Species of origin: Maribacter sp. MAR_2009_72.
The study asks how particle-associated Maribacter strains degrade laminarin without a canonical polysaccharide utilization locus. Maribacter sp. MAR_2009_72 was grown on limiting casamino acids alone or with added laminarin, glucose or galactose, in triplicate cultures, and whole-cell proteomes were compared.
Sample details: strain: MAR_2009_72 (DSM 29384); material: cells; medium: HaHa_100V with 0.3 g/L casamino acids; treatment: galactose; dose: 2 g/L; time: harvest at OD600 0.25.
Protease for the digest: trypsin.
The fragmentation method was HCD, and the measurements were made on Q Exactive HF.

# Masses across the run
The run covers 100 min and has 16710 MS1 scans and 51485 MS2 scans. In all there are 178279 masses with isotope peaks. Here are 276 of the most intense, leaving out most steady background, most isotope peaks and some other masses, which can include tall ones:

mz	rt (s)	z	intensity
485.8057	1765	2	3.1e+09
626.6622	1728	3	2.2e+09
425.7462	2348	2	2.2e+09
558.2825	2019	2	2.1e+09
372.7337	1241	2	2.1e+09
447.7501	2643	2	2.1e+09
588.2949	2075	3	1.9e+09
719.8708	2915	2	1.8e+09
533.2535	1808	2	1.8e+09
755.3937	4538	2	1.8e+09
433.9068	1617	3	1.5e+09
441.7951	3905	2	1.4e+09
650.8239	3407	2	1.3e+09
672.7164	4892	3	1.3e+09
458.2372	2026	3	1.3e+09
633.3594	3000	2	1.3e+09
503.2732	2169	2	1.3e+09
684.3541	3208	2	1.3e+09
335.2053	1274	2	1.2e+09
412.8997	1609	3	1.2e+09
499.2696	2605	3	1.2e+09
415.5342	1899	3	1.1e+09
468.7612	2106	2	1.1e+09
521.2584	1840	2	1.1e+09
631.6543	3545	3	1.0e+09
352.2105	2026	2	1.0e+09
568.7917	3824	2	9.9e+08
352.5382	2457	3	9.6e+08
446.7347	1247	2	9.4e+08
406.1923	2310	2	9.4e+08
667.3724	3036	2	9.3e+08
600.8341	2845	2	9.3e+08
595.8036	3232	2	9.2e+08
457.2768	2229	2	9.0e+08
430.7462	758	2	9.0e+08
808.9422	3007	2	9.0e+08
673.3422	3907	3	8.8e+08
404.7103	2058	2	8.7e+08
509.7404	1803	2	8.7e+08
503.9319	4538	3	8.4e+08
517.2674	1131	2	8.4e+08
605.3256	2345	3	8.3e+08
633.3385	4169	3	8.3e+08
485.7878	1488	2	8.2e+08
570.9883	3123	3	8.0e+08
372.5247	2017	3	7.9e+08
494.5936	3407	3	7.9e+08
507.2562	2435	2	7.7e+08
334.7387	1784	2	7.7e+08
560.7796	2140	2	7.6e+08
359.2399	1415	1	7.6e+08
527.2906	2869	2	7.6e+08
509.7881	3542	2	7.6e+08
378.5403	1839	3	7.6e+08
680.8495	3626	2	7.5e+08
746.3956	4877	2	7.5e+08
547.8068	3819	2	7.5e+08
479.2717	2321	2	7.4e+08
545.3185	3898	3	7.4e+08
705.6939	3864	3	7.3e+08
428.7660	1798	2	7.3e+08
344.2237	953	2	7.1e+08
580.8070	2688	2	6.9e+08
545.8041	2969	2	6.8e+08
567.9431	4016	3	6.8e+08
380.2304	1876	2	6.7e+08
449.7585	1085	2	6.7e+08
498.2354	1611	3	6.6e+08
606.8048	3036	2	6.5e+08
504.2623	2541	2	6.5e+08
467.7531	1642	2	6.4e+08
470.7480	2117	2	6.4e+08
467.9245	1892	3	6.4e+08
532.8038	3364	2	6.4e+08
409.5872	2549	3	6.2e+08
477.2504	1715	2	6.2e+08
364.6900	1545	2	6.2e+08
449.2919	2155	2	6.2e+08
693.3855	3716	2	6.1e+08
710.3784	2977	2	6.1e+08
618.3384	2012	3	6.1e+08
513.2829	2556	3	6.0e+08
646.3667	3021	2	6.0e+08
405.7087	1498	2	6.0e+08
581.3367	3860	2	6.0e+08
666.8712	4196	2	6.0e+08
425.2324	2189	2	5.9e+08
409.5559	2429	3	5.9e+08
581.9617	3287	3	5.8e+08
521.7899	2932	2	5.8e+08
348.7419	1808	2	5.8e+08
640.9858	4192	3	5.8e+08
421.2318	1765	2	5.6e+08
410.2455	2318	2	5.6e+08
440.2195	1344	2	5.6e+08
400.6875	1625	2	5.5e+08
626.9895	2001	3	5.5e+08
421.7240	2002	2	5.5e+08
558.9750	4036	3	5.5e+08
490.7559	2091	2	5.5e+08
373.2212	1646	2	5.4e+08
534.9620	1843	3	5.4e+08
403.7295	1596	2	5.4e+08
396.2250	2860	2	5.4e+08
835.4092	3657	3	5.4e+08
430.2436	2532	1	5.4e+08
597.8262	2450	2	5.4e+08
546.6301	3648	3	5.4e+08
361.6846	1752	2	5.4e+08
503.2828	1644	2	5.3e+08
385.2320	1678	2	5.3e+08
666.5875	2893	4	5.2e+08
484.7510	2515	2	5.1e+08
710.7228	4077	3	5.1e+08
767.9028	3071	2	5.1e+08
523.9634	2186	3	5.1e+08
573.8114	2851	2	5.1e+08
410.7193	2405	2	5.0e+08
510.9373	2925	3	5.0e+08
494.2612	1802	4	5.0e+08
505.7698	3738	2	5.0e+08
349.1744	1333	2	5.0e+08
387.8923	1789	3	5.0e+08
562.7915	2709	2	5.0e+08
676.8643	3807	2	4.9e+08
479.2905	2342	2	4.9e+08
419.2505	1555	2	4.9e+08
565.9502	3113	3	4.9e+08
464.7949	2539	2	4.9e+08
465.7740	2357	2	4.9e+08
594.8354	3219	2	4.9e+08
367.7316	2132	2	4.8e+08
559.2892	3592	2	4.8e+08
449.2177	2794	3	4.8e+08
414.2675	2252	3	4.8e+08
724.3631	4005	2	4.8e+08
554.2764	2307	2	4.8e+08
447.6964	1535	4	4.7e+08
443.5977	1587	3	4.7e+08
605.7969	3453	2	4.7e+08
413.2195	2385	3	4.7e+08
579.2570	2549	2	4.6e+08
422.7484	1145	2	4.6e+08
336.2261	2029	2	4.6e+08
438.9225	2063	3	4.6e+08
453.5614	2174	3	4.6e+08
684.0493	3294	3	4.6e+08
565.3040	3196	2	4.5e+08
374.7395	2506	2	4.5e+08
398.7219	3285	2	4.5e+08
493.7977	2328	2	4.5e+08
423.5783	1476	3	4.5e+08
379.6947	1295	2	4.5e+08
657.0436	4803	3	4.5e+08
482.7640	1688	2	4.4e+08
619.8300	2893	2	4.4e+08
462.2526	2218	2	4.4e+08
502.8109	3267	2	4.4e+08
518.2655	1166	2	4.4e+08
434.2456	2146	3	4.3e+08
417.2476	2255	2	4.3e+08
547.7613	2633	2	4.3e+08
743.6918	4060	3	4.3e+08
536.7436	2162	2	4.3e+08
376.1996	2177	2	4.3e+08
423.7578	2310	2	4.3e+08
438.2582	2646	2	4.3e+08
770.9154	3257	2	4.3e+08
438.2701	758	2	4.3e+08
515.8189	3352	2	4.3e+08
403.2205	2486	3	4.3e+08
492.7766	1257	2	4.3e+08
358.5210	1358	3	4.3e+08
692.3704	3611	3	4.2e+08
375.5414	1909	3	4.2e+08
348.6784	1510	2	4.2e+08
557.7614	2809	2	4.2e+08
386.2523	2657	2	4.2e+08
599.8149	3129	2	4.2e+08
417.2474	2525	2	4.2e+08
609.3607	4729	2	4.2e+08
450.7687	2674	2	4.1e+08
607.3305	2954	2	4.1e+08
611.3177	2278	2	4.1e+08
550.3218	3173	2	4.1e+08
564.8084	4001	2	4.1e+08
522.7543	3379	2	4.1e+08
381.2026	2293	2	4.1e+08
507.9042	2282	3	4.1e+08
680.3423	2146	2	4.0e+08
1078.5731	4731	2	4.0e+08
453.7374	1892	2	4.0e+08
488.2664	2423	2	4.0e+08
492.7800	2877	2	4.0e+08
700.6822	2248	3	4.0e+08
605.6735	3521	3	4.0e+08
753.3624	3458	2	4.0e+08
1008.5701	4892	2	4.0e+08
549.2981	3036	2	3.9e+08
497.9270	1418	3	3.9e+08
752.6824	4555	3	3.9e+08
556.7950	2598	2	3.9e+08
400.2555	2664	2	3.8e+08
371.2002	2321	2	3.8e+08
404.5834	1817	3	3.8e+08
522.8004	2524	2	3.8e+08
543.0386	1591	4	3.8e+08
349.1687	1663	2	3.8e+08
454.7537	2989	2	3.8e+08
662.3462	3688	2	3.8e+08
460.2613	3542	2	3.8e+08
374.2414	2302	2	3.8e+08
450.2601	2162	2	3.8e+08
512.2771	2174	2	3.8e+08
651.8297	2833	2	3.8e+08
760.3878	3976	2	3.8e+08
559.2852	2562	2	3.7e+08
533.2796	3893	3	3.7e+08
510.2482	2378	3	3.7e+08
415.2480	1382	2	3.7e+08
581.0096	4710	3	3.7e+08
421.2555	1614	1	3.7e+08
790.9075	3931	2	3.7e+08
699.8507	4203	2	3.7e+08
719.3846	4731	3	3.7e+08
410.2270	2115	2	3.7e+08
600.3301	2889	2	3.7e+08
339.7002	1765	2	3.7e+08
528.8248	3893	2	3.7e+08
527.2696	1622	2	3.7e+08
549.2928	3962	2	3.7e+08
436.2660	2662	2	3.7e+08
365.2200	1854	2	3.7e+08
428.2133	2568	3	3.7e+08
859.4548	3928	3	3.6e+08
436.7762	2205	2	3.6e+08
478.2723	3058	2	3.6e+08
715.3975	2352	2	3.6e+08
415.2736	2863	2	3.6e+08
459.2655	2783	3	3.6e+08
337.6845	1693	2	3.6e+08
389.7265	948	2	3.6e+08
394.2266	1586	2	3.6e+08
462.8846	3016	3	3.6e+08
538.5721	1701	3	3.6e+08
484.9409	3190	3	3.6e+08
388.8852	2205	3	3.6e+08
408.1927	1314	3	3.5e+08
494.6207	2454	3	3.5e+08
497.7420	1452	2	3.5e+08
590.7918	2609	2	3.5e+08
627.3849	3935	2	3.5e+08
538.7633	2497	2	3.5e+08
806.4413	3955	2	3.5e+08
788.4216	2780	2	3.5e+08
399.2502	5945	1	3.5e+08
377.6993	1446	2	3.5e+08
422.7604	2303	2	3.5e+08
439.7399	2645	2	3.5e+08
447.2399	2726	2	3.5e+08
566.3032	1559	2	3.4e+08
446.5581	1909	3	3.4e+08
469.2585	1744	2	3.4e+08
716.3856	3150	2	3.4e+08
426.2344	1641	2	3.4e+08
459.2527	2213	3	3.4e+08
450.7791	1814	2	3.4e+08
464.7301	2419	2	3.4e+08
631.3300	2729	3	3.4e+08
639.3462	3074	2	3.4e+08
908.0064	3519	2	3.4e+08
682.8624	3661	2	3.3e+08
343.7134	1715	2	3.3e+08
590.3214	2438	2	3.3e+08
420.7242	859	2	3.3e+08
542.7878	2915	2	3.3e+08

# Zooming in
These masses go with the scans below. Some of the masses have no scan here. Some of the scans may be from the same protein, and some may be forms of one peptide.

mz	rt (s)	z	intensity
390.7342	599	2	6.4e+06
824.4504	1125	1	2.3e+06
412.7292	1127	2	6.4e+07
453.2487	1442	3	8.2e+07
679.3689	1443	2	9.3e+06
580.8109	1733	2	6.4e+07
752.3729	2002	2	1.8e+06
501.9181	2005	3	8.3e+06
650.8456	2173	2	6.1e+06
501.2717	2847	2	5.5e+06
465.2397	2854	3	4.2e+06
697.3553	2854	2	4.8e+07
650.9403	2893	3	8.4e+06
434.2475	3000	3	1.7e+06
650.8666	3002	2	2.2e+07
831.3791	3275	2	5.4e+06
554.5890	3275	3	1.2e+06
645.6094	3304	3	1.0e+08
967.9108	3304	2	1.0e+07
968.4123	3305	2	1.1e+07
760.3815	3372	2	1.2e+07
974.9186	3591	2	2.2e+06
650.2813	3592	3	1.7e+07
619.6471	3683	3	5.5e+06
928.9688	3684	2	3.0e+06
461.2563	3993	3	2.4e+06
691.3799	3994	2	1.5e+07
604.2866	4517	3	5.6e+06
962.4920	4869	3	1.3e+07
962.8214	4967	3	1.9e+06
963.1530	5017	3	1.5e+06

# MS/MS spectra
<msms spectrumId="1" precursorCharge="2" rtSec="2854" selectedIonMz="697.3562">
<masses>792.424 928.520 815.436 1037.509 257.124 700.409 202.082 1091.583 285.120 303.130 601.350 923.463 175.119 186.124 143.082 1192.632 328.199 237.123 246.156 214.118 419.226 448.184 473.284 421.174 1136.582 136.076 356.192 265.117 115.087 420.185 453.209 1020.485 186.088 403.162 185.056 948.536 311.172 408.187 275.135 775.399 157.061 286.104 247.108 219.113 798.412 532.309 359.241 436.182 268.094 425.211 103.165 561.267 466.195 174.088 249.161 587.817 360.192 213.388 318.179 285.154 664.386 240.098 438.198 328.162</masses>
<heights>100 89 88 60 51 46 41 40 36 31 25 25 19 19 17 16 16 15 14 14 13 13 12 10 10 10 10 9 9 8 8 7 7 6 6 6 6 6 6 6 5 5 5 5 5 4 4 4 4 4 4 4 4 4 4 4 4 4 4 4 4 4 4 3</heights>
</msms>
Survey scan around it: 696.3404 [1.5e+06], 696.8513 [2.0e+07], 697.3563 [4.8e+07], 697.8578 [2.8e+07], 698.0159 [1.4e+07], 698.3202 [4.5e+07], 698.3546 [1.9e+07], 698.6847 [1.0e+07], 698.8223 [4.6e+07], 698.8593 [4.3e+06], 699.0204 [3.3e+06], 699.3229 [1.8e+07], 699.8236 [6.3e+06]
Suggested sequence: SNTYLDVQNIAR
Match confidence: high, 99%
Peak assignments: 175.119 -> y1 | 246.156 -> y2 | 359.241 -> y3 | 473.284 -> y4 | 700.409 -> y6 | 815.436 -> y7 | 928.520 -> y8 | 1091.583 -> y9 | 1192.632 -> y10 | 202.082 -> b2 | 303.130 -> b3 | 466.195 -> b4 | 798.412 -> y7-NH3 | 587.817 -> y10-H2O²⁺ | 185.056 -> b2-NH3 | 285.120 -> b3-H2O | 286.104 -> b3-NH3 | 448.184 -> b4-H2O | 561.267 -> b5-H2O | 174.088 -> a2 | 275.135 -> a3 | 438.198 -> a4 | 237.123 -> int(TY-CO) | 247.108 -> int(TY-H2O) | 265.117 -> int(TY) | 356.192 -> int(QNI) | 136.076 -> Y immonium

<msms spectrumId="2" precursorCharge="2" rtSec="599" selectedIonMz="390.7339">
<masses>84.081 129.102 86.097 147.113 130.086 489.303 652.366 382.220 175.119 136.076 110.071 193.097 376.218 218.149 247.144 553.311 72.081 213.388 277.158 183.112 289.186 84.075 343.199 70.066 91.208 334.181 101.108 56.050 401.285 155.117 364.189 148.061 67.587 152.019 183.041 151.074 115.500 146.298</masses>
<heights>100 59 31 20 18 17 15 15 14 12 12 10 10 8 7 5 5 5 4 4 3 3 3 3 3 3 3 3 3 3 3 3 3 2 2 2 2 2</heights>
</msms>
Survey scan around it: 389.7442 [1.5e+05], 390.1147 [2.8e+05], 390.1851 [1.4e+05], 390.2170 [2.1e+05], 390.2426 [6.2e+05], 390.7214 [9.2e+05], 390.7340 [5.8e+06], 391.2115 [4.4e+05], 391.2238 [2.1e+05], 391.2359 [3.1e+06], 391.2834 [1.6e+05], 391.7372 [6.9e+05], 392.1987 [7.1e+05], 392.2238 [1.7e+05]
Suggested sequence: KYLSAAK
Match confidence: high, 99%
Peak assignments: 147.113 -> y1 | 218.149 -> y2 | 289.186 -> y3 | 376.218 -> y4 | 489.303 -> y5 | 652.366 -> y6 | 129.102 -> y1-H2O | 130.086 -> y1-NH3 | 101.108 -> a1 | 382.220 -> precursor-NH3²⁺ | 343.199 -> int(LSAA) | 364.189 -> int(YLS) | 84.081 -> K-NH3 immonium | 86.097 -> L/I immonium | 136.076 -> Y immonium

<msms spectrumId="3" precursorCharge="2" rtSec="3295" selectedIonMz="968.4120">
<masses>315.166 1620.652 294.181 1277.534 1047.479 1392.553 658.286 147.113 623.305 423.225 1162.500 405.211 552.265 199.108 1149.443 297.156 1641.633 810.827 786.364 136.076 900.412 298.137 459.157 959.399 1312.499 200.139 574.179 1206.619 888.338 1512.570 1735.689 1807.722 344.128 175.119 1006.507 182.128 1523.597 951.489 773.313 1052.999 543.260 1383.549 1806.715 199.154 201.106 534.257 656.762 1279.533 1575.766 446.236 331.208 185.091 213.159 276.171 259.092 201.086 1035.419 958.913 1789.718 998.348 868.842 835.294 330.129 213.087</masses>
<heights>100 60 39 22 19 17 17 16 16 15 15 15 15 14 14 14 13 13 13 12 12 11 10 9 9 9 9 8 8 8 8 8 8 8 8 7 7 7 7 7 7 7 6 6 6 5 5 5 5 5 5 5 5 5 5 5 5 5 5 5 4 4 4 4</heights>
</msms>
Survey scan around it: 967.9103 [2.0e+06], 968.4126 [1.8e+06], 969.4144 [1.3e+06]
Suggested sequence: KADPMDDDFNYAEEFK selected as M+1
Match confidence: high, 99%
Peak assignments: 147.113 -> y1 | 294.181 -> y2 | 423.225 -> y3 | 552.265 -> y4 | 623.305 -> y5 | 786.364 -> y6 | 900.412 -> y7 | 1047.479 -> y8 | 1162.500 -> y9 | 1277.534 -> y10 | 1392.553 -> y11 | 1523.597 -> y12 | 1620.652 -> y13 | 810.827 -> y13²⁺ | 1735.689 -> y14 | 1806.715 -> y15 | 200.139 -> b2 | 315.166 -> b3 | 543.260 -> b5 | 658.286 -> b6 | 773.313 -> b7 | 888.338 -> b8 | 1035.419 -> b9 | 1149.443 -> b10 | 1312.499 -> b11 | 656.762 -> b11²⁺ | 1383.549 -> b12 | 1641.633 -> b14 | 276.171 -> y2-H2O | 405.211 -> y3-H2O | 534.257 -> y4-H2O | 182.128 -> b2-H2O | 297.156 -> b3-H2O | 298.137 -> b3-NH3 | 958.913 -> precursor-H2O²⁺ | 959.399 -> precursor-NH3²⁺ | 185.091 -> int(DP-CO) | 201.086 -> int(AE) | 213.087 -> int(DP) | 259.092 -> int(EE) | 330.129 -> int(AEE) | 344.128 -> int(DPM) | 459.157 -> int(DPMD) | 574.179 -> int(PMDDD) | 136.076 -> Y immonium | 1807.722 -> y15 13C

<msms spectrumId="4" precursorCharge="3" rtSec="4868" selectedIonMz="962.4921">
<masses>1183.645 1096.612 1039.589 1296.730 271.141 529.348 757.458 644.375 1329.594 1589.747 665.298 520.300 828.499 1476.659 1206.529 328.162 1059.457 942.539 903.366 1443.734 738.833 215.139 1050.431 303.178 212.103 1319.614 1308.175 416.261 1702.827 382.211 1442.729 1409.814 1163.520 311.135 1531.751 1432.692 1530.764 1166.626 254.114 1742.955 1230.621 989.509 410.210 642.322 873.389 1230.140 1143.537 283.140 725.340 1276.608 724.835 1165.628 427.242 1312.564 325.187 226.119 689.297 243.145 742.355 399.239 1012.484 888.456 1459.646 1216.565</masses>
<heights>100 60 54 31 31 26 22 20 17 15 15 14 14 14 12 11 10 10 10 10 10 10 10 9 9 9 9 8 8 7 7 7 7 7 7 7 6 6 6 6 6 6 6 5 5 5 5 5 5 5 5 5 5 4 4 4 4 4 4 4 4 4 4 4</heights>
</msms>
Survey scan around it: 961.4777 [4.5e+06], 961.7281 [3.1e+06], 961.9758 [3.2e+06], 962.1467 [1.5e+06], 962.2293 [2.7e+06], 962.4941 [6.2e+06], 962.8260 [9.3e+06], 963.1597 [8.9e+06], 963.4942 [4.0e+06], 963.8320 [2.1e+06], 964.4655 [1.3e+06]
Suggested sequence: NGVGVFDVSHMGEFLISGPNALDLIQR
Match confidence: high, 99%
Peak assignments: 303.178 -> y2 | 416.261 -> y3 | 529.348 -> y4 | 644.375 -> y5 | 757.458 -> y6 | 828.499 -> y7 | 942.539 -> y8 | 1039.589 -> y9 | 520.300 -> y9²⁺ | 1096.612 -> y10 | 1183.645 -> y11 | 1296.730 -> y12 | 1409.814 -> y13 | 1742.955 -> y16 | 1308.175 -> y24²⁺ | 271.141 -> b3 | 328.162 -> b4 | 1012.484 -> b10 | 1143.537 -> b11 | 1329.594 -> b13 | 665.298 -> b13²⁺ | 1476.659 -> b14 | 738.833 -> b14²⁺ | 1589.747 -> b15 | 1702.827 -> b16 | 399.239 -> y3-NH3 | 1165.628 -> y11-H2O | 1166.626 -> y11-NH3 | 254.114 -> b3-NH3 | 311.135 -> b4-NH3 | 1312.564 -> b13-NH3 | 1459.646 -> b14-NH3 | 243.145 -> a3 | 212.103 -> int(PN) | 283.140 -> int(PNA)

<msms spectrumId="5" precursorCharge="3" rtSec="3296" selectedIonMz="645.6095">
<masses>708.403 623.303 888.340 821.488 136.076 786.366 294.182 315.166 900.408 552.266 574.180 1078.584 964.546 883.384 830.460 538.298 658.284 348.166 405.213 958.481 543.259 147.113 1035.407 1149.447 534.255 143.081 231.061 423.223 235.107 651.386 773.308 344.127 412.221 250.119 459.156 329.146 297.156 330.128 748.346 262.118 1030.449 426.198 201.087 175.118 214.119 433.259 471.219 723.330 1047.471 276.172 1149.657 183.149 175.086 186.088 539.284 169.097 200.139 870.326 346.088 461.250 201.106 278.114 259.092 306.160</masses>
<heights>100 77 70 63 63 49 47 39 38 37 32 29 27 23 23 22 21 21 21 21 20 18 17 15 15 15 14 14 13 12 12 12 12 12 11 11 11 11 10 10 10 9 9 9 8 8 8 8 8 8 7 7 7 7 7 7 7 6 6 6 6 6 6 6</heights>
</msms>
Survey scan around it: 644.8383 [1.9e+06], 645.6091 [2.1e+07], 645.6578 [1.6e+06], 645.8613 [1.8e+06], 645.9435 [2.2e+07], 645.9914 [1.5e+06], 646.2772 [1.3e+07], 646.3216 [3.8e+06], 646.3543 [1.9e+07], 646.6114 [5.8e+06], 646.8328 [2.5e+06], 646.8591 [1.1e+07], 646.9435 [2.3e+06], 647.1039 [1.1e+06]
Suggested sequence: KADPMDDDFNYAEEFK
Match confidence: high, 99%
Peak assignments: 147.113 -> y1 | 294.182 -> y2 | 423.223 -> y3 | 552.266 -> y4 | 623.303 -> y5 | 786.366 -> y6 | 900.408 -> y7 | 1047.471 -> y8 | 200.139 -> b2 | 315.166 -> b3 | 412.221 -> b4 | 543.259 -> b5 | 658.284 -> b6 | 773.308 -> b7 | 888.340 -> b8 | 1035.407 -> b9 | 1149.447 -> b10 | 276.172 -> y2-H2O | 405.213 -> y3-H2O | 534.255 -> y4-H2O | 883.384 -> y7-NH3 | 1030.449 -> y8-NH3 | 297.156 -> b3-H2O | 870.326 -> b8-H2O | 201.087 -> int(AE) | 231.061 -> int(DD) | 235.107 -> int(YA) | 250.119 -> int(NY-CO) | 259.092 -> int(EE) | 262.118 -> int(FN) | 278.114 -> int(NY) | 330.128 -> int(AEE) | 344.127 -> int(DPM) | 346.088 -> int(DDD) | 459.156 -> int(DPMD) | 574.180 -> int(PMDDD) | 136.076 -> Y immonium

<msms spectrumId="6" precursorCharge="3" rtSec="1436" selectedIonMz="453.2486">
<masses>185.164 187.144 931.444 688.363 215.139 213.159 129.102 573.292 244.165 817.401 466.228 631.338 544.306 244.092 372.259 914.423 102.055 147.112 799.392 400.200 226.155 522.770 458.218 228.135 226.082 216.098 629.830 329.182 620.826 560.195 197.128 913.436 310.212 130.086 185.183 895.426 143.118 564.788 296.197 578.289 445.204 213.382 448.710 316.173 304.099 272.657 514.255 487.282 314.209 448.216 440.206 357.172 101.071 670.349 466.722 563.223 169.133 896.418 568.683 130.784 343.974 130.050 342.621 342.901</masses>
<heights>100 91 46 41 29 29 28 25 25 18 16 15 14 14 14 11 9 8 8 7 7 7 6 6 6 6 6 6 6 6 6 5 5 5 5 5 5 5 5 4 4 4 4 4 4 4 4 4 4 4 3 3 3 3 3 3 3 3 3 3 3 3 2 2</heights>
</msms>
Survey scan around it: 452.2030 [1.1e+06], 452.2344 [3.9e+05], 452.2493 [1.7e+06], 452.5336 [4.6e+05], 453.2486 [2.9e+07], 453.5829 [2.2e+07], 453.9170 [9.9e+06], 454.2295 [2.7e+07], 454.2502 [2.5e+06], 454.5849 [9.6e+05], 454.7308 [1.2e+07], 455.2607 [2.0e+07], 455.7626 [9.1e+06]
Suggested sequence: VLTLNEGSGDKPK
Match confidence: high, 99%
Peak assignments: 147.112 -> y1 | 244.165 -> y2 | 372.259 -> y3 | 487.282 -> y4 | 544.306 -> y5 | 272.657 -> y5²⁺ | 631.338 -> y6 | 316.173 -> y6²⁺ | 688.363 -> y7 | 817.401 -> y8 | 931.444 -> y9 | 466.228 -> y9²⁺ | 522.770 -> y10²⁺ | 573.292 -> y11²⁺ | 629.830 -> y12²⁺ | 213.159 -> b2 | 314.209 -> b3 | 129.102 -> y1-H2O | 130.086 -> y1-NH3 | 226.155 -> y2-H2O | 670.349 -> y7-H2O | 799.392 -> y8-H2O | 400.200 -> y8-H2O²⁺ | 913.436 -> y9-H2O | 914.423 -> y9-NH3 | 514.255 -> y10-NH3²⁺ | 620.826 -> y12-H2O²⁺ | 296.197 -> b3-H2O | 185.164 -> a2 | 187.144 -> int(LT-CO) | 197.128 -> int(LT-H2O) | 215.139 -> int(LT) | 216.098 -> int(NE-CO) | 226.082 -> int(NE-H2O) | 228.135 -> int(LN) | 244.092 -> int(NE) | 329.182 -> int(TLN) | 102.055 -> E immonium

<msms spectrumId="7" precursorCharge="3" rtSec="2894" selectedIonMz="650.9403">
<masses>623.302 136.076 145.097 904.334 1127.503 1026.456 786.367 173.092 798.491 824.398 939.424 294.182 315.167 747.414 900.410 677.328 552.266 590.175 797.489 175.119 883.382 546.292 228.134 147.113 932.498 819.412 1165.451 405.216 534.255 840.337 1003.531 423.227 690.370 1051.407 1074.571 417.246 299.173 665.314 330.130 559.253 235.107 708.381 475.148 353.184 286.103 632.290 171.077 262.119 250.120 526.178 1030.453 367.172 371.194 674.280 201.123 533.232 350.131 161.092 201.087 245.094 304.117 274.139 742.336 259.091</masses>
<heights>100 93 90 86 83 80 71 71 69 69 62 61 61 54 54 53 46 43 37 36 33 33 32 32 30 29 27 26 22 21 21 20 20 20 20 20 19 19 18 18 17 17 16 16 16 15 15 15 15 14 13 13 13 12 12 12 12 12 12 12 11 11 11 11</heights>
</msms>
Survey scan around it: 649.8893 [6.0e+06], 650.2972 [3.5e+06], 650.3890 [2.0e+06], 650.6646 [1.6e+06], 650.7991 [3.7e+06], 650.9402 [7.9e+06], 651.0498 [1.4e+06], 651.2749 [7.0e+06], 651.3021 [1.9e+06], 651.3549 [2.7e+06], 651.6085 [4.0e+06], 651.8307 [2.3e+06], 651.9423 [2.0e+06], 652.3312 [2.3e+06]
Compared with scan 5, this peptide measures about 15.99 Da heavier. Shared peaks include that scan's b3, y1, y2, y3, y4, y5, y6 and y7. Moved by the same mass: that scan's b5 to 559.253, b6 to 674.280, b8 to 904.334, b9 to 1051.407, b10 to 1165.451.
Suggested sequence: KADPM(+15.99)DDDFNYAEEFK
Match confidence: high, 99%
Peak assignments: 147.113 -> y1 | 294.182 -> y2 | 423.227 -> y3 | 552.266 -> y4 | 623.302 -> y5 | 786.367 -> y6 | 900.410 -> y7 | 315.167 -> b3 | 559.253 -> b5 | 674.280 -> b6 | 904.334 -> b8 | 1051.407 -> b9 | 1165.451 -> b10 | 405.216 -> y3-H2O | 534.255 -> y4-H2O | 883.382 -> y7-NH3 | 1030.453 -> y8-NH3 | 840.337 -> b8-CH4SO | 330.130 -> int(AEE) | 475.148 -> int(DPM(+15.99)D) | 590.175 -> int(PM(+15.99)DDD) | 136.076 -> Y immonium

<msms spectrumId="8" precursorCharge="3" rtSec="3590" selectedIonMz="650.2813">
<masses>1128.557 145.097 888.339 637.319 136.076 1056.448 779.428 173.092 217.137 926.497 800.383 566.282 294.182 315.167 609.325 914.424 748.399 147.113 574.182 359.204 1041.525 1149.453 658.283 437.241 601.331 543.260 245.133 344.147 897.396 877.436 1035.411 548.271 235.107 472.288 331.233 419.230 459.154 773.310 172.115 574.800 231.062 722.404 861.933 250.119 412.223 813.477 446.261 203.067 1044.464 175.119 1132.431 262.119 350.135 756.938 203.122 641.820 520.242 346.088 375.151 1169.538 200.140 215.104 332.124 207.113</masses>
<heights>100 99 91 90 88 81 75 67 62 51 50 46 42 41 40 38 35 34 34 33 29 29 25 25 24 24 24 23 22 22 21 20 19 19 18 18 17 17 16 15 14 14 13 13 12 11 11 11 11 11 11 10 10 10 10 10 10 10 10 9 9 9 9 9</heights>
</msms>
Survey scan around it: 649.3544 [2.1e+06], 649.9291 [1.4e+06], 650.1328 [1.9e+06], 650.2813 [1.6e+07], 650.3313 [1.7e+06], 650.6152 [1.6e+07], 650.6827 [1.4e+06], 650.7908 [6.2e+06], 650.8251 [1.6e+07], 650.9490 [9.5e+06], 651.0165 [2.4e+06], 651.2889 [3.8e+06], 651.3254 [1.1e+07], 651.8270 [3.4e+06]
Relative to scan 5, the neutral mass is about 14.02 Da heavier. Shared peaks include scan 5's b5, b6, b7, b8, b9, b10, y1 and y2. Shifted by that mass: scan 5's y3 to 437.241, y4 to 566.282, y5 to 637.319, y6 to 800.383, y7 to 914.424.
Suggested sequence: KADPMDDDFNYAEE(+14.02)FK
Match confidence: fairly high, 90%
Peak assignments: 147.113 -> y1 | 294.182 -> y2 | 437.241 -> y3 | 566.282 -> y4 | 637.319 -> y5 | 800.383 -> y6 | 914.424 -> y7 | 200.140 -> b2 | 315.167 -> b3 | 412.223 -> b4 | 543.260 -> b5 | 658.283 -> b6 | 773.310 -> b7 | 888.339 -> b8 | 1035.411 -> b9 | 1149.453 -> b10 | 419.230 -> y3-H2O | 548.271 -> y4-H2O | 897.396 -> y7-NH3 | 1044.464 -> y8-NH3 | 1132.431 -> b10-NH3 | 203.067 -> int(DD-CO) | 207.113 -> int(YA-CO) | 231.062 -> int(DD) | 235.107 -> int(YA) | 262.119 -> int(FN) | 344.147 -> int(AEE(+14.02)) | 346.088 -> int(DDD) | 459.154 -> int(DPMD) | 574.182 -> int(PMDDD) | 136.076 -> Y immonium

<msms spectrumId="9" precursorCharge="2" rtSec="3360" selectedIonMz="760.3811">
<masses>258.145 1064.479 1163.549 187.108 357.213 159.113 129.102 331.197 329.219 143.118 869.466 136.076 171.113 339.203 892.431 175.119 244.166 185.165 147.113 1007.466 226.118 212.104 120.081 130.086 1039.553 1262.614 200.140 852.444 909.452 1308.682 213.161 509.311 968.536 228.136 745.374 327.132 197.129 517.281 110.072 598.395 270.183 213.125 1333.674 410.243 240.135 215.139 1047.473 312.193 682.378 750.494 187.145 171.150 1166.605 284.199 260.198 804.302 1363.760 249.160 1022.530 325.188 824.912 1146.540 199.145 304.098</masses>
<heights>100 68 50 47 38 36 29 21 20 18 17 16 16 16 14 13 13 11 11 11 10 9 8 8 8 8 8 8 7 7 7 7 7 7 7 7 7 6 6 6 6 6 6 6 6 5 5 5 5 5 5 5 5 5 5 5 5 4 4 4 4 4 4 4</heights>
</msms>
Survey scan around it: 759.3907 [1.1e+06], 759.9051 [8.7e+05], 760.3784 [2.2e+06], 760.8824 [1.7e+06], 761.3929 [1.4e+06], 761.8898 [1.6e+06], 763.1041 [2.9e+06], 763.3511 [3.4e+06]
Suggested sequence: SVAVVGDFNNWSPK
Match confidence: high, 99%
Peak assignments: 147.113 -> y1 | 244.166 -> y2 | 331.197 -> y3 | 517.281 -> y4 | 892.431 -> y7 | 1007.466 -> y8 | 1064.479 -> y9 | 1163.549 -> y10 | 1262.614 -> y11 | 187.108 -> b2 | 258.145 -> b3 | 357.213 -> b4 | 129.102 -> y1-H2O | 130.086 -> y1-NH3 | 240.135 -> b3-H2O | 339.203 -> b4-H2O | 159.113 -> a2 | 329.219 -> a4 | 143.118 -> int(VA-CO) | 171.113 -> int(VA) | 171.150 -> int(VV-CO) | 199.145 -> int(VV) | 270.183 -> int(VAV) | 120.081 -> F immonium

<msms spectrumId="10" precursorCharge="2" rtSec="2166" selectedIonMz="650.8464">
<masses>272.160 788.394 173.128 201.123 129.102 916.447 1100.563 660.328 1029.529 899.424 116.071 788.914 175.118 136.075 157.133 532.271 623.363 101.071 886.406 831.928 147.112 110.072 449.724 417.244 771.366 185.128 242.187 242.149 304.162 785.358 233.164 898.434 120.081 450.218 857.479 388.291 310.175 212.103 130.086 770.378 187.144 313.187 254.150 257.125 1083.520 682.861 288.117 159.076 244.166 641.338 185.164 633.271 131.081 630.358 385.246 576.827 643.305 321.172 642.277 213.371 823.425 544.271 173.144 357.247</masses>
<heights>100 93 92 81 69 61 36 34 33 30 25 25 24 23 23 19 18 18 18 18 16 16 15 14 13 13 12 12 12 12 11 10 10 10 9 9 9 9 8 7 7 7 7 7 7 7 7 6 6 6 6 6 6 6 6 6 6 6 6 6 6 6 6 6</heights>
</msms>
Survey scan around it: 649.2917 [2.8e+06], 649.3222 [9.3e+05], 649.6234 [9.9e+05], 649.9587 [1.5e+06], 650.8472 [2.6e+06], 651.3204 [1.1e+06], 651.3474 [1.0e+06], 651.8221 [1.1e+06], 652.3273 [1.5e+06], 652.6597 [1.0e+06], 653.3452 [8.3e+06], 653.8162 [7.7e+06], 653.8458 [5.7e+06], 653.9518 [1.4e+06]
Suggested sequence: SLALQQQDIER
Match confidence: high, 99%
Peak assignments: 175.118 -> y1 | 304.162 -> y2 | 417.244 -> y3 | 532.271 -> y4 | 660.328 -> y5 | 788.394 -> y6 | 916.447 -> y7 | 1029.529 -> y8 | 1100.563 -> y9 | 201.123 -> b2 | 272.160 -> b3 | 385.246 -> b4 | 643.305 -> y5-NH3 | 770.378 -> y6-H2O | 771.366 -> y6-NH3 | 898.434 -> y7-H2O | 899.424 -> y7-NH3 | 449.724 -> y7-H2O²⁺ | 450.218 -> y7-NH3²⁺ | 254.150 -> b3-H2O | 173.128 -> a2 | 244.166 -> a3 | 357.247 -> a4 | 157.133 -> int(LA-CO) | 185.128 -> int(LA) | 242.149 -> int(LQ) | 257.125 -> int(QQ) | 313.187 -> int(ALQ) | 101.071 -> Q immonium

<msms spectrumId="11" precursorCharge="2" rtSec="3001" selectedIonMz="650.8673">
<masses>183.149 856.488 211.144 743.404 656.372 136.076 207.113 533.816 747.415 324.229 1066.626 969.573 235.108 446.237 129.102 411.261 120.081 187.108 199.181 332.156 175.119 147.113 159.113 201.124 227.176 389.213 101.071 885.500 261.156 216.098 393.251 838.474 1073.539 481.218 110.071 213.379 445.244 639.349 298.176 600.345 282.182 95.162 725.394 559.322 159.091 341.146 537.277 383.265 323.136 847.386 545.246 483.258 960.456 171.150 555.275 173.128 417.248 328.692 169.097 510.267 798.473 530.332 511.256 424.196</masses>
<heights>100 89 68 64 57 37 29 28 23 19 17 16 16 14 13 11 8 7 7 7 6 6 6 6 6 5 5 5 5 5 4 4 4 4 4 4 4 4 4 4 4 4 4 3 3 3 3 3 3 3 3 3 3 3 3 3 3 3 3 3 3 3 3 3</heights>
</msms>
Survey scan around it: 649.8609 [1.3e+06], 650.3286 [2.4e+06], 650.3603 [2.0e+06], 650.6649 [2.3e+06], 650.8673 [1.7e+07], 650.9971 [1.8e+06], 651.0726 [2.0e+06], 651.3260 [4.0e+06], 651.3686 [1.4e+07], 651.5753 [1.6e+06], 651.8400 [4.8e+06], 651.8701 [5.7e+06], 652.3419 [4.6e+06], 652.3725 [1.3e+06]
Suggested sequence: YAPILSPLGGANK
Match confidence: high, 99%
Peak assignments: 147.113 -> y1 | 261.156 -> y2 | 389.213 -> y4 | 446.237 -> y5 | 559.322 -> y6 | 656.372 -> y7 | 328.692 -> y7²⁺ | 743.404 -> y8 | 856.488 -> y9 | 969.573 -> y10 | 1066.626 -> y11 | 533.816 -> y11²⁺ | 235.108 -> b2 | 332.156 -> b3 | 445.244 -> b4 | 129.102 -> y1-H2O | 639.349 -> y7-NH3 | 725.394 -> y8-H2O | 838.474 -> y9-H2O | 207.113 -> a2 | 417.248 -> a4 | 169.097 -> int(AP) | 173.128 -> int(LS-CO) | 183.149 -> int(PI-CO) | 199.181 -> int(IL-CO) | 201.124 -> int(LS) | 211.144 -> int(PI) | 227.176 -> int(IL) | 282.182 -> int(API) | 298.176 -> int(LSP) | 324.229 -> int(PIL) | 411.261 -> int(PILS) | 510.267 -> int(PLGGAN) | 136.076 -> Y immonium

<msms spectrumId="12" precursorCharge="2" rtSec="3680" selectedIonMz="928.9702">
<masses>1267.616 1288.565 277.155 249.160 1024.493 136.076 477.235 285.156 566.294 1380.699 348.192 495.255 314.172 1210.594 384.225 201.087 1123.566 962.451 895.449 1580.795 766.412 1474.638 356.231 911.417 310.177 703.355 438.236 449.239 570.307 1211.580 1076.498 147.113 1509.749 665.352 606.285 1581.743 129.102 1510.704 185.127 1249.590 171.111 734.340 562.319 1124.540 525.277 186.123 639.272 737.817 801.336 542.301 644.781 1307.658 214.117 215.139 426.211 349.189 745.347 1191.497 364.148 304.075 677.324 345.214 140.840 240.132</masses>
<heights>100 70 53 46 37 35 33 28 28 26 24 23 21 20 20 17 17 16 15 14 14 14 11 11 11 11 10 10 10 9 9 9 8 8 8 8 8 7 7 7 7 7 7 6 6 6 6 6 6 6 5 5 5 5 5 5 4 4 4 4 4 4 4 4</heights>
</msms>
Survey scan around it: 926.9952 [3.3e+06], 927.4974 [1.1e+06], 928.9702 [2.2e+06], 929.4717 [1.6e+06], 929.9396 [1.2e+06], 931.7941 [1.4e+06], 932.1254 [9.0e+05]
Suggested sequence: YLAEIGSVEETVAGQYK
Match confidence: high, 99%
Peak assignments: 147.113 -> y1 | 310.177 -> y2 | 438.236 -> y3 | 495.255 -> y4 | 566.294 -> y5 | 766.412 -> y7 | 895.449 -> y8 | 1024.493 -> y9 | 1123.566 -> y10 | 1210.594 -> y11 | 1267.616 -> y12 | 1380.699 -> y13 | 1509.749 -> y14 | 1580.795 -> y15 | 277.155 -> b2 | 348.192 -> b3 | 477.235 -> b4 | 129.102 -> y1-H2O | 249.160 -> a2 | 449.239 -> a4 | 185.127 -> int(LA) | 201.087 -> int(AE) | 314.172 -> int(LAE) | 136.076 -> Y immonium
Looks chimeric with: GINVWPDNPMGAGAEAMK, 2+, precursor 929.43. Ions: 171.111 -> b2 | 285.156 -> b3 | 349.189 -> y3 | 384.225 -> b4 | 570.307 -> b5 | 677.324 -> y7 | 1288.565 -> y13 | 1474.638 -> y14

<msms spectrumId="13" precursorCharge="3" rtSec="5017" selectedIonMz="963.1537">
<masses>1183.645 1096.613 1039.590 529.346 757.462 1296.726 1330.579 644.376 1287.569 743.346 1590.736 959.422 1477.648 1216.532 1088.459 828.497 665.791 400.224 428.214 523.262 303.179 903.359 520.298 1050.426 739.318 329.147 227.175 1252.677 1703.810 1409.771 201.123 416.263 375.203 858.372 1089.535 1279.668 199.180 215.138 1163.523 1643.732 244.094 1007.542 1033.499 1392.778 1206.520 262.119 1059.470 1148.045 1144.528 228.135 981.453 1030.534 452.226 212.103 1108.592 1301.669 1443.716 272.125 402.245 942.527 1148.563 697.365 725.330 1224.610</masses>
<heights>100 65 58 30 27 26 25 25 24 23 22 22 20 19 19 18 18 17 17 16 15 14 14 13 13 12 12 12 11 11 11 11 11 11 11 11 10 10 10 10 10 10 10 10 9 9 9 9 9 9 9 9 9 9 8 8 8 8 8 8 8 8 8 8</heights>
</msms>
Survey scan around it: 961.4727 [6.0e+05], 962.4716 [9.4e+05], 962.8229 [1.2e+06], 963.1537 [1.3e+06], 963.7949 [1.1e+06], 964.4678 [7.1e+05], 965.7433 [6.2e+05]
Suggested sequence: N(+0.98)GVGVFDVSHMGEFLISGPNALDLIQR selected as M+1
Match confidence: fairly high, 90%
Peak assignments: 303.179 -> y2 | 416.263 -> y3 | 529.346 -> y4 | 644.376 -> y5 | 757.462 -> y6 | 828.497 -> y7 | 942.527 -> y8 | 1039.590 -> y9 | 520.298 -> y9²⁺ | 1096.613 -> y10 | 1183.645 -> y11 | 1296.726 -> y12 | 1279.668 -> y23²⁺ | 272.125 -> b3 | 329.147 -> b4 | 428.214 -> b5 | 1144.528 -> b11 | 1330.579 -> b13 | 665.791 -> b13²⁺ | 1477.648 -> b14 | 739.318 -> b14²⁺ | 1590.736 -> b15 | 1703.810 -> b16 | 1392.778 -> y13-NH3 | 400.224 -> a5 | 199.180 -> int(LI-CO) | 201.123 -> int(IS) | 212.103 -> int(PN) | 227.175 -> int(LI)

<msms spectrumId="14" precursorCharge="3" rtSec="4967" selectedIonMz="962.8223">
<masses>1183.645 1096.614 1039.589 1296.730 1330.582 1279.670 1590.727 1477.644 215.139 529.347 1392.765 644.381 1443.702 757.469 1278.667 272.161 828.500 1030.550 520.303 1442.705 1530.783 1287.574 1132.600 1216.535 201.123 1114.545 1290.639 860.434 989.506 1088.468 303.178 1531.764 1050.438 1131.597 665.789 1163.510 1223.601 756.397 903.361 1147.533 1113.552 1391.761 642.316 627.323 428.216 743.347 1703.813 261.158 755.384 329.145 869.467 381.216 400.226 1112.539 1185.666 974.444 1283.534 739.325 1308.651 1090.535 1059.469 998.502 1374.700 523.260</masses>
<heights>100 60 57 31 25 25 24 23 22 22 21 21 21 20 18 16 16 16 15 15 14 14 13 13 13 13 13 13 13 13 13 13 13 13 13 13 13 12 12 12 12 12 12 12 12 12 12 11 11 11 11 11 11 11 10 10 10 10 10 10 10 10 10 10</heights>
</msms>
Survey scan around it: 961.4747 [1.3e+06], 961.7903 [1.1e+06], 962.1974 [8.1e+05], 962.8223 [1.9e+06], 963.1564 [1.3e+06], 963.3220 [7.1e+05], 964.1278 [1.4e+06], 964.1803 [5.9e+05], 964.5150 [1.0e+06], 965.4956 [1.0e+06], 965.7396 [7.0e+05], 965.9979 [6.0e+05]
Relative to scan 4, this peptide measures about 0.99 Da heavier. Shared peaks include that scan's y5, y6, y7, y9, y9²⁺, y10, y11 and y12. Moved by the same mass, divided by the ion's charge: that scan's b4 to 329.145, b13 to 1330.582, b13²⁺ to 665.789, b14 to 1477.644, b14²⁺ to 739.325.
Suggested sequence: N(+0.98)GVGVFDVSHMGEFLISGPNALDLIQR
Match confidence: fairly high, 95%
Peak assignments: 303.178 -> y2 | 529.347 -> y4 | 644.381 -> y5 | 757.469 -> y6 | 828.500 -> y7 | 1039.589 -> y9 | 520.303 -> y9²⁺ | 1096.614 -> y10 | 1183.645 -> y11 | 1296.730 -> y12 | 1279.670 -> y23²⁺ | 329.145 -> b4 | 428.216 -> b5 | 1330.582 -> b13 | 665.789 -> b13²⁺ | 1477.644 -> b14 | 739.325 -> b14²⁺ | 1590.727 -> b15 | 1703.813 -> b16 | 1392.765 -> y13-NH3 | 1113.552 -> b22-NH3²⁺ | 201.123 -> int(IS) | 261.158 -> int(FL)

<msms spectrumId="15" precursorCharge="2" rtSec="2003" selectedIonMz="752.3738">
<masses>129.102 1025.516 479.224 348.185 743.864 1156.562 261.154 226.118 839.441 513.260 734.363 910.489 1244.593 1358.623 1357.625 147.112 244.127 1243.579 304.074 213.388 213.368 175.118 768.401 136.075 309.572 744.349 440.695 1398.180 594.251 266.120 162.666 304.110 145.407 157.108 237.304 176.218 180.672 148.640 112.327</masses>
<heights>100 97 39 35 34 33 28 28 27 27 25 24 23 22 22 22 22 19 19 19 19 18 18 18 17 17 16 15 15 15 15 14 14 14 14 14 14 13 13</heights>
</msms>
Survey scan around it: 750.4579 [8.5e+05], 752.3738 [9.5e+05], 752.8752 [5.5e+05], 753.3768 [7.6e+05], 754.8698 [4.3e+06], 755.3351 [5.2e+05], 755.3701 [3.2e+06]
Suggested sequence: RPVMGNIAADMSNK
Match confidence: fairly high, 90%
Peak assignments: 147.112 -> y1 | 261.154 -> y2 | 348.185 -> y3 | 479.224 -> y4 | 594.251 -> y5 | 839.441 -> b8 | 910.489 -> b9 | 1025.516 -> b10 | 513.260 -> b10²⁺ | 1156.562 -> b11 | 1243.579 -> b12 | 1357.625 -> b13 | 129.102 -> y1-H2O | 244.127 -> y2-NH3 | 743.864 -> precursor-NH3²⁺ | 1358.623 -> b13 13C

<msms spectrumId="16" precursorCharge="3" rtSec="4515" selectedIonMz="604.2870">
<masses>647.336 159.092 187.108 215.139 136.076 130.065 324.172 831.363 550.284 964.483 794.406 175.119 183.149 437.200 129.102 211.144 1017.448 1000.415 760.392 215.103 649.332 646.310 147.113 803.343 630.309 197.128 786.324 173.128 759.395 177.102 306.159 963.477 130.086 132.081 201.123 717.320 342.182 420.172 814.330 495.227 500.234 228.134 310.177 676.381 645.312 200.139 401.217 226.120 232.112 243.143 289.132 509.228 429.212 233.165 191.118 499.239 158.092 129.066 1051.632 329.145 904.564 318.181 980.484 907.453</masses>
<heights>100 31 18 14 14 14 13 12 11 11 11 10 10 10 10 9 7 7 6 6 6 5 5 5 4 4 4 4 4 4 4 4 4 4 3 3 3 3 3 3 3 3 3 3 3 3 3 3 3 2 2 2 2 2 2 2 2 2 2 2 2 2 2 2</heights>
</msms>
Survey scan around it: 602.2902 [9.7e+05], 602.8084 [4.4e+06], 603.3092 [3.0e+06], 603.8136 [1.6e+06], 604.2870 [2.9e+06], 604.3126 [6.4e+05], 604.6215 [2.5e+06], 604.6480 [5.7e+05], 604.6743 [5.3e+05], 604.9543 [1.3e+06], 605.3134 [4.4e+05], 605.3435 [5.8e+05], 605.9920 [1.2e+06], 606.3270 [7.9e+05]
Suggested sequence: DVNKMENWFPLMMR
Match confidence: high, 99%
Peak assignments: 175.119 -> y1 | 306.159 -> y2 | 437.200 -> y3 | 550.284 -> y4 | 647.336 -> y5 | 324.172 -> y5²⁺ | 794.406 -> y6 | 980.484 -> y7 | 215.103 -> b2 | 329.145 -> b3 | 717.320 -> b6 | 831.363 -> b7 | 1017.448 -> b8 | 509.228 -> b8²⁺ | 158.092 -> y1-NH3 | 289.132 -> y2-NH3 | 420.172 -> y3-NH3 | 630.309 -> y5-NH3 | 1000.415 -> b8-NH3 | 187.108 -> a2 | 183.149 -> int(PL-CO) | 211.144 -> int(PL) | 243.143 -> int(NK) | 342.182 -> int(PLM) | 159.092 -> W immonium

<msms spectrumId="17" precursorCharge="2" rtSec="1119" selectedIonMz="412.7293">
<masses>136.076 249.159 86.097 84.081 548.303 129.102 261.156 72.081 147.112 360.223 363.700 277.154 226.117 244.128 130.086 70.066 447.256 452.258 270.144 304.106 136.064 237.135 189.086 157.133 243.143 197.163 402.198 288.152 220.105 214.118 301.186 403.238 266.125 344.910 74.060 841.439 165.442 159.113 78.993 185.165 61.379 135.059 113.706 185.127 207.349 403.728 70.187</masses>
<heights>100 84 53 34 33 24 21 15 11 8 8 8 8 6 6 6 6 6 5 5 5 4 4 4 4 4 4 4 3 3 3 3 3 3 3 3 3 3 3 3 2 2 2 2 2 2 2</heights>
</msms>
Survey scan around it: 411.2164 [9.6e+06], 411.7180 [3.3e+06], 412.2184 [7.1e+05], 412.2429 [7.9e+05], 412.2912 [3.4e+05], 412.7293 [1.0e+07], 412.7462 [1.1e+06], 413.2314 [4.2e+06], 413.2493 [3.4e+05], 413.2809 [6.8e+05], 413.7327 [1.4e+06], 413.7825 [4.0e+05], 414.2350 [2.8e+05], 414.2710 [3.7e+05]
Suggested sequence: YITSVNK
Match confidence: high, 99%
Peak assignments: 147.112 -> y1 | 261.156 -> y2 | 360.223 -> y3 | 447.256 -> y4 | 548.303 -> y5 | 277.154 -> b2 | 129.102 -> y1-H2O | 130.086 -> y1-NH3 | 243.143 -> y2-H2O | 244.128 -> y2-NH3 | 249.159 -> a2 | 189.086 -> int(TS) | 214.118 -> int(VN) | 270.144 -> int(TSV-H2O) | 288.152 -> int(TSV) | 402.198 -> int(TSVN) | 72.081 -> V immonium | 74.060 -> T immonium | 84.081 -> K-NH3 immonium | 86.097 -> L/I immonium | 136.076 -> Y immonium

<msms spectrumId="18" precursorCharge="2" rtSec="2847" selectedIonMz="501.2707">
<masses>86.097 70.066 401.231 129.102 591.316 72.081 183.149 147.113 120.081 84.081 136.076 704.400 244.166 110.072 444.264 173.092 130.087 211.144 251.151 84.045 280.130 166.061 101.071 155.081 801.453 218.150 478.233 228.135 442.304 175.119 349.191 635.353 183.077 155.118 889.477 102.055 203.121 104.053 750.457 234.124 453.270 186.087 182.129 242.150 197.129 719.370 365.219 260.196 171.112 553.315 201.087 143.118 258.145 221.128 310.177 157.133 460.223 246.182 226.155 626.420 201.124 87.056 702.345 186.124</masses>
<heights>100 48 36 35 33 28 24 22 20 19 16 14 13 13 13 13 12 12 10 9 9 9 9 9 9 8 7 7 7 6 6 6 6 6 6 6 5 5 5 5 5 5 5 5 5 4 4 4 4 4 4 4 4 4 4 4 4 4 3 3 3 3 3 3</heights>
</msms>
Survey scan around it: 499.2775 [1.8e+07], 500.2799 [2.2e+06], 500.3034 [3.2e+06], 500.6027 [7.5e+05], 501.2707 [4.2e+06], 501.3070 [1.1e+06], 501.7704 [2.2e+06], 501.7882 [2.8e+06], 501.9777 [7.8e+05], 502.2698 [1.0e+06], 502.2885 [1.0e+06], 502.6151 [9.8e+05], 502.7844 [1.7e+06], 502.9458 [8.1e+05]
Suggested sequence: EAPLLEMAK
Match confidence: high, 99%
Peak assignments: 147.113 -> y1 | 218.150 -> y2 | 349.191 -> y3 | 478.233 -> y4 | 591.316 -> y5 | 704.400 -> y6 | 801.453 -> y7 | 401.231 -> y7²⁺ | 201.087 -> b2 | 129.102 -> y1-H2O | 130.087 -> y1-NH3 | 201.124 -> y2-NH3 | 460.223 -> y4-H2O | 183.077 -> b2-H2O | 280.130 -> b3-H2O | 102.055 -> a1 | 173.092 -> a2 | 183.149 -> int(PL-CO) | 211.144 -> int(PL) | 453.270 -> int(PLLE) | 70.066 -> P immonium | 84.045 -> E-H2O immonium | 84.081 -> K-NH3 immonium | 86.097 -> L/I immonium | 104.053 -> M immonium

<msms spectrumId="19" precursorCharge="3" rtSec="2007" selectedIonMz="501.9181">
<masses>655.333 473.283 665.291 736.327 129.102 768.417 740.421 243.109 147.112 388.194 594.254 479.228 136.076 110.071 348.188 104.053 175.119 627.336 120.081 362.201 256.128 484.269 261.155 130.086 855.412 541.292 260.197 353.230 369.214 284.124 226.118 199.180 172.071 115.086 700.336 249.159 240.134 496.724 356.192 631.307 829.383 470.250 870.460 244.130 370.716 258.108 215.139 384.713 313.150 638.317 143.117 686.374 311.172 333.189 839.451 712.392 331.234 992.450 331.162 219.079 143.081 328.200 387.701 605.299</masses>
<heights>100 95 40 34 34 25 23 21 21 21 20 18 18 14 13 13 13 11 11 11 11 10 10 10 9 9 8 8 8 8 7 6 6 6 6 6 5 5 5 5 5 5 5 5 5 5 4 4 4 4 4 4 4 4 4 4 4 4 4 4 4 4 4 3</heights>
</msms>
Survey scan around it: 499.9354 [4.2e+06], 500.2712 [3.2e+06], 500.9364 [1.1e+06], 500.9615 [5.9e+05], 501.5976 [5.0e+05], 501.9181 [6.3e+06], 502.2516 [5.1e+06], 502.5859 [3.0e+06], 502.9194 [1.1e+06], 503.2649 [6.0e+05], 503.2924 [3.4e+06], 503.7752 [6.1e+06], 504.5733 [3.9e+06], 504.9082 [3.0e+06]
The same neutral mass as scan 15, in a different charge state and at about the same time. Recurring here: scan 15's b8, y1, y2, y3, y4 and y5.
Suggested sequence: RPVMGNIAADMSNK
Match confidence: high, 99%
Peak assignments: 147.112 -> y1 | 261.155 -> y2 | 348.188 -> y3 | 479.228 -> y4 | 594.254 -> y5 | 665.291 -> y6 | 736.327 -> y7 | 353.230 -> b3 | 484.269 -> b4 | 541.292 -> b5 | 655.333 -> b6 | 768.417 -> b7 | 384.713 -> b7²⁺ | 839.451 -> b8 | 129.102 -> y1-H2O | 130.086 -> y1-NH3 | 244.130 -> y2-NH3 | 331.162 -> y3-NH3 | 627.336 -> a6 | 740.421 -> a7 | 115.086 -> int(AA-CO) | 143.081 -> int(AA) | 172.071 -> int(GN) | 219.079 -> int(MS) | 258.108 -> int(AAD) | 356.192 -> int(GNIA) | 104.053 -> M immonium

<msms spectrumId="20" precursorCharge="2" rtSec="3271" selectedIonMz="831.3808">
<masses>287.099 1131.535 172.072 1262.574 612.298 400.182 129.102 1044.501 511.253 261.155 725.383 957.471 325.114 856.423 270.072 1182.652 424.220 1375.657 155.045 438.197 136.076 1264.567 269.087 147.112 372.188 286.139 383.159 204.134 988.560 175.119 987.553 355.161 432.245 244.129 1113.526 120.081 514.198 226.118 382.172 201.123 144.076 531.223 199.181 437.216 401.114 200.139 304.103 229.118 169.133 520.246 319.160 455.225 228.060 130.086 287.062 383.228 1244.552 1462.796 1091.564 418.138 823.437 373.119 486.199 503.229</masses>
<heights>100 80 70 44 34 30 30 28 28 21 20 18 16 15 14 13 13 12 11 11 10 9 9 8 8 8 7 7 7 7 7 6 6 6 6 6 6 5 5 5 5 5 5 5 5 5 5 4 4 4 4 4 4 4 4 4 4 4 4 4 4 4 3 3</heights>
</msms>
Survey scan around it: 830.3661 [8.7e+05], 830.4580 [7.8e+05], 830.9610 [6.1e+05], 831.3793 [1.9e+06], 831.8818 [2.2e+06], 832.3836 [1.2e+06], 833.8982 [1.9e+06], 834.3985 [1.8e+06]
Suggested sequence: NGDLMSSTMLTSYNK
Match confidence: high, 99%
Peak assignments: 147.112 -> y1 | 261.155 -> y2 | 424.220 -> y3 | 511.253 -> y4 | 612.298 -> y5 | 725.383 -> y6 | 856.423 -> y7 | 957.471 -> y8 | 1044.501 -> y9 | 1131.535 -> y10 | 1262.574 -> y11 | 1375.657 -> y12 | 172.072 -> b2 | 287.099 -> b3 | 400.182 -> b4 | 531.223 -> b5 | 129.102 -> y1-H2O | 130.086 -> y1-NH3 | 244.129 -> y2-NH3 | 1113.526 -> y10-H2O | 155.045 -> b2-NH3 | 269.087 -> b3-H2O | 270.072 -> b3-NH3 | 382.172 -> b4-H2O | 383.159 -> b4-NH3 | 514.198 -> b5-NH3 | 144.076 -> a2 | 372.188 -> a4 | 503.229 -> a5 | 201.123 -> int(DL-CO) | 229.118 -> int(DL) | 286.139 -> int(GDL) | 136.076 -> Y immonium

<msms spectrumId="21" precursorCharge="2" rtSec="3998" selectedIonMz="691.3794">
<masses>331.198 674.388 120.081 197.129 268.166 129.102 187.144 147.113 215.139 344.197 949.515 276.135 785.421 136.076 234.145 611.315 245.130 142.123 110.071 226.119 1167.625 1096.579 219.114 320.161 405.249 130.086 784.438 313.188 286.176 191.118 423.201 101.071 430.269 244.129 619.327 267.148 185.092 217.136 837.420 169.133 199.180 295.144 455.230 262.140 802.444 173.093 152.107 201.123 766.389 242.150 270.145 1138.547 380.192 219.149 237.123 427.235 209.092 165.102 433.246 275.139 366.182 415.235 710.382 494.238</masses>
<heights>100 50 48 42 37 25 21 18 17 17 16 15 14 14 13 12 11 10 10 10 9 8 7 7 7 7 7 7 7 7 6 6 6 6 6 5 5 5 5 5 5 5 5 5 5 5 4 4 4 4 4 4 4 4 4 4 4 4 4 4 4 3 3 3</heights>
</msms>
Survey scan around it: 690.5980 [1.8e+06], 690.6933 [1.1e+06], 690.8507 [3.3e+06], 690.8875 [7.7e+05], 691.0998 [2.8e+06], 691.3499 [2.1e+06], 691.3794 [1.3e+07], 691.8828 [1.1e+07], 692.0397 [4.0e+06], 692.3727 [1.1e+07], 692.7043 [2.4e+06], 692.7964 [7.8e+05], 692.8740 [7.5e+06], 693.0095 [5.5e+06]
Suggested sequence: LTAFFQPFVPSK
Match confidence: high, 99%
Peak assignments: 147.113 -> y1 | 234.145 -> y2 | 331.198 -> y3 | 430.269 -> y4 | 674.388 -> y6 | 802.444 -> y7 | 949.515 -> y8 | 1096.579 -> y9 | 1167.625 -> y10 | 215.139 -> b2 | 286.176 -> b3 | 433.246 -> b4 | 129.102 -> y1-H2O | 130.086 -> y1-NH3 | 313.188 -> y3-H2O | 784.438 -> y7-H2O | 785.421 -> y7-NH3 | 197.129 -> b2-H2O | 268.166 -> b3-H2O | 415.235 -> b4-H2O | 187.144 -> a2 | 405.249 -> a4 | 173.093 -> int(TA) | 185.092 -> int(PS) | 191.118 -> int(AF-CO) | 217.136 -> int(PF-CO) | 219.114 -> int(AF) | 226.119 -> int(QP) | 245.130 -> int(PF) | 267.148 -> int(FF-CO) | 276.135 -> int(FQ) | 295.144 -> int(FF) | 320.161 -> int(TAF) | 344.197 -> int(PFV) | 366.182 -> int(AFF) | 423.201 -> int(FFQ) | 494.238 -> int(AFFQ) | 101.071 -> Q immonium | 120.081 -> F immonium

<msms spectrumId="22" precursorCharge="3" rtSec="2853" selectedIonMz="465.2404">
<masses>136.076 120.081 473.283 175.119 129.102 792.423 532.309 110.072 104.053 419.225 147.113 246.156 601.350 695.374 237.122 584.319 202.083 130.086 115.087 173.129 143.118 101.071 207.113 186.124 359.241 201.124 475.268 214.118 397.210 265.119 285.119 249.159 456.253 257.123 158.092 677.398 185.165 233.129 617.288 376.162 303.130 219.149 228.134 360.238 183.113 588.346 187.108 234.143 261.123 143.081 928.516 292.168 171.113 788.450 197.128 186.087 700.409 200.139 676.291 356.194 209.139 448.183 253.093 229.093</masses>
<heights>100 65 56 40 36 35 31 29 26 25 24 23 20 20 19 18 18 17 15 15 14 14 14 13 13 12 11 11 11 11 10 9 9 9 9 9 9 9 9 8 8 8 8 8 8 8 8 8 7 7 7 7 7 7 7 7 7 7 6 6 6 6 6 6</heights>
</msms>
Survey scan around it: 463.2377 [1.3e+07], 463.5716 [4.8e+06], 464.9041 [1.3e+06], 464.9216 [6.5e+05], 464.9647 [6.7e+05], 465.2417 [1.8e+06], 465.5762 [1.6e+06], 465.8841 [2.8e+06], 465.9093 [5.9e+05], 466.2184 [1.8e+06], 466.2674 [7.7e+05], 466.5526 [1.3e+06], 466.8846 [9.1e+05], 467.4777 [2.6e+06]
Same neutral mass as scan 1, in a different charge state and at about the same time. The peaks in common include that scan's b2, b3, y1, y2, y3, y4, y6 and y8.
Suggested sequence: SNTYLDVQNIAR
Match confidence: high, 99%
Peak assignments: 175.119 -> y1 | 246.156 -> y2 | 359.241 -> y3 | 473.283 -> y4 | 700.409 -> y6 | 928.516 -> y8 | 202.083 -> b2 | 303.130 -> b3 | 158.092 -> y1-NH3 | 456.253 -> y4-NH3 | 584.319 -> y5-NH3 | 285.119 -> b3-H2O | 448.183 -> b4-H2O | 676.291 -> b6-H2O | 356.194 -> int(QNI) | 101.071 -> Q immonium | 136.076 -> Y immonium

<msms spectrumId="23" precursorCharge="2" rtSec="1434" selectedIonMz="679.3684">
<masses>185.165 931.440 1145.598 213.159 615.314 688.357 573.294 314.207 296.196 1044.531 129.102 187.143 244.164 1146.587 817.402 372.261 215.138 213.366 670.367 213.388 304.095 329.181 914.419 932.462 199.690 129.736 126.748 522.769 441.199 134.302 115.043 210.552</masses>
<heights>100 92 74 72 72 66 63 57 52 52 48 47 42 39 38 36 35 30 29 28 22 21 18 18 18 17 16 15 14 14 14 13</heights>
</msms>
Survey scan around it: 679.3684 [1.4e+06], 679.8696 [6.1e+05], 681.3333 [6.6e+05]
Same neutral mass as scan 6, in a different charge state and at about the same time. The peaks in common include that scan's b3, y2, y3, y7, y8, y9, y10²⁺ and y11²⁺.
Suggested sequence: VLTLNEGSGDKPK
Match confidence: high, 99%
Peak assignments: 244.164 -> y2 | 372.261 -> y3 | 688.357 -> y7 | 817.402 -> y8 | 931.440 -> y9 | 1044.531 -> y10 | 522.769 -> y10²⁺ | 573.294 -> y11²⁺ | 213.159 -> b2 | 314.207 -> b3 | 670.367 -> b6 | 129.102 -> y1-H2O | 914.419 -> y9-NH3 | 296.196 -> b3-H2O | 185.165 -> a2 | 187.143 -> int(LT-CO) | 215.138 -> int(LT) | 329.181 -> int(TLN)

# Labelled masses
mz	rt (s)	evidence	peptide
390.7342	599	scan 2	KYLSAAK
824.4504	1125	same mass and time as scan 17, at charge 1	YITSVNK
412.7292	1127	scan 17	YITSVNK
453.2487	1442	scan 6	VLTLNEGSGDKPK
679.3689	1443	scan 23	VLTLNEGSGDKPK
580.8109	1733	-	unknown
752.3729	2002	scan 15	RPVMGNIAADMSNK
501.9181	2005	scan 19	RPVMGNIAADMSNK
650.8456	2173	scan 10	SLALQQQDIER
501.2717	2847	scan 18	EAPLLEMAK
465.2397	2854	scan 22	SNTYLDVQNIAR
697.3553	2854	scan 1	SNTYLDVQNIAR
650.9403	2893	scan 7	KADPM(+15.99)DDDFNYAEEFK
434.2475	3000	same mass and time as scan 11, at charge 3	YAPILSPLGGANK
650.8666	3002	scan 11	YAPILSPLGGANK
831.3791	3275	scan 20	NGDLMSSTMLTSYNK
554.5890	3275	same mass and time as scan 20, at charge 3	NGDLMSSTMLTSYNK
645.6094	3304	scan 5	KADPMDDDFNYAEEFK
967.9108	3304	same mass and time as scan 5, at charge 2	KADPMDDDFNYAEEFK
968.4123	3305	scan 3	KADPMDDDFNYAEEFK selected as M+1
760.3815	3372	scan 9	SVAVVGDFNNWSPK
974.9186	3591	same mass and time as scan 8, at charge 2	KADPMDDDFNYAEE(+14.02)FK
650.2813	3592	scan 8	KADPMDDDFNYAEE(+14.02)FK
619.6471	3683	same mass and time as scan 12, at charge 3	YLAEIGSVEETVAGQYK
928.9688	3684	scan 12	YLAEIGSVEETVAGQYK
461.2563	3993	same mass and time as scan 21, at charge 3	LTAFFQPFVPSK
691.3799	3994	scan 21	LTAFFQPFVPSK
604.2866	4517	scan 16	DVNKMENWFPLMMR
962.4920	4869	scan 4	NGVGVFDVSHMGEFLISGPNALDLIQR
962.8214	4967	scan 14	N(+0.98)GVGVFDVSHMGEFLISGPNALDLIQR
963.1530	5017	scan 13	N(+0.98)GVGVFDVSHMGEFLISGPNALDLIQR selected as M+1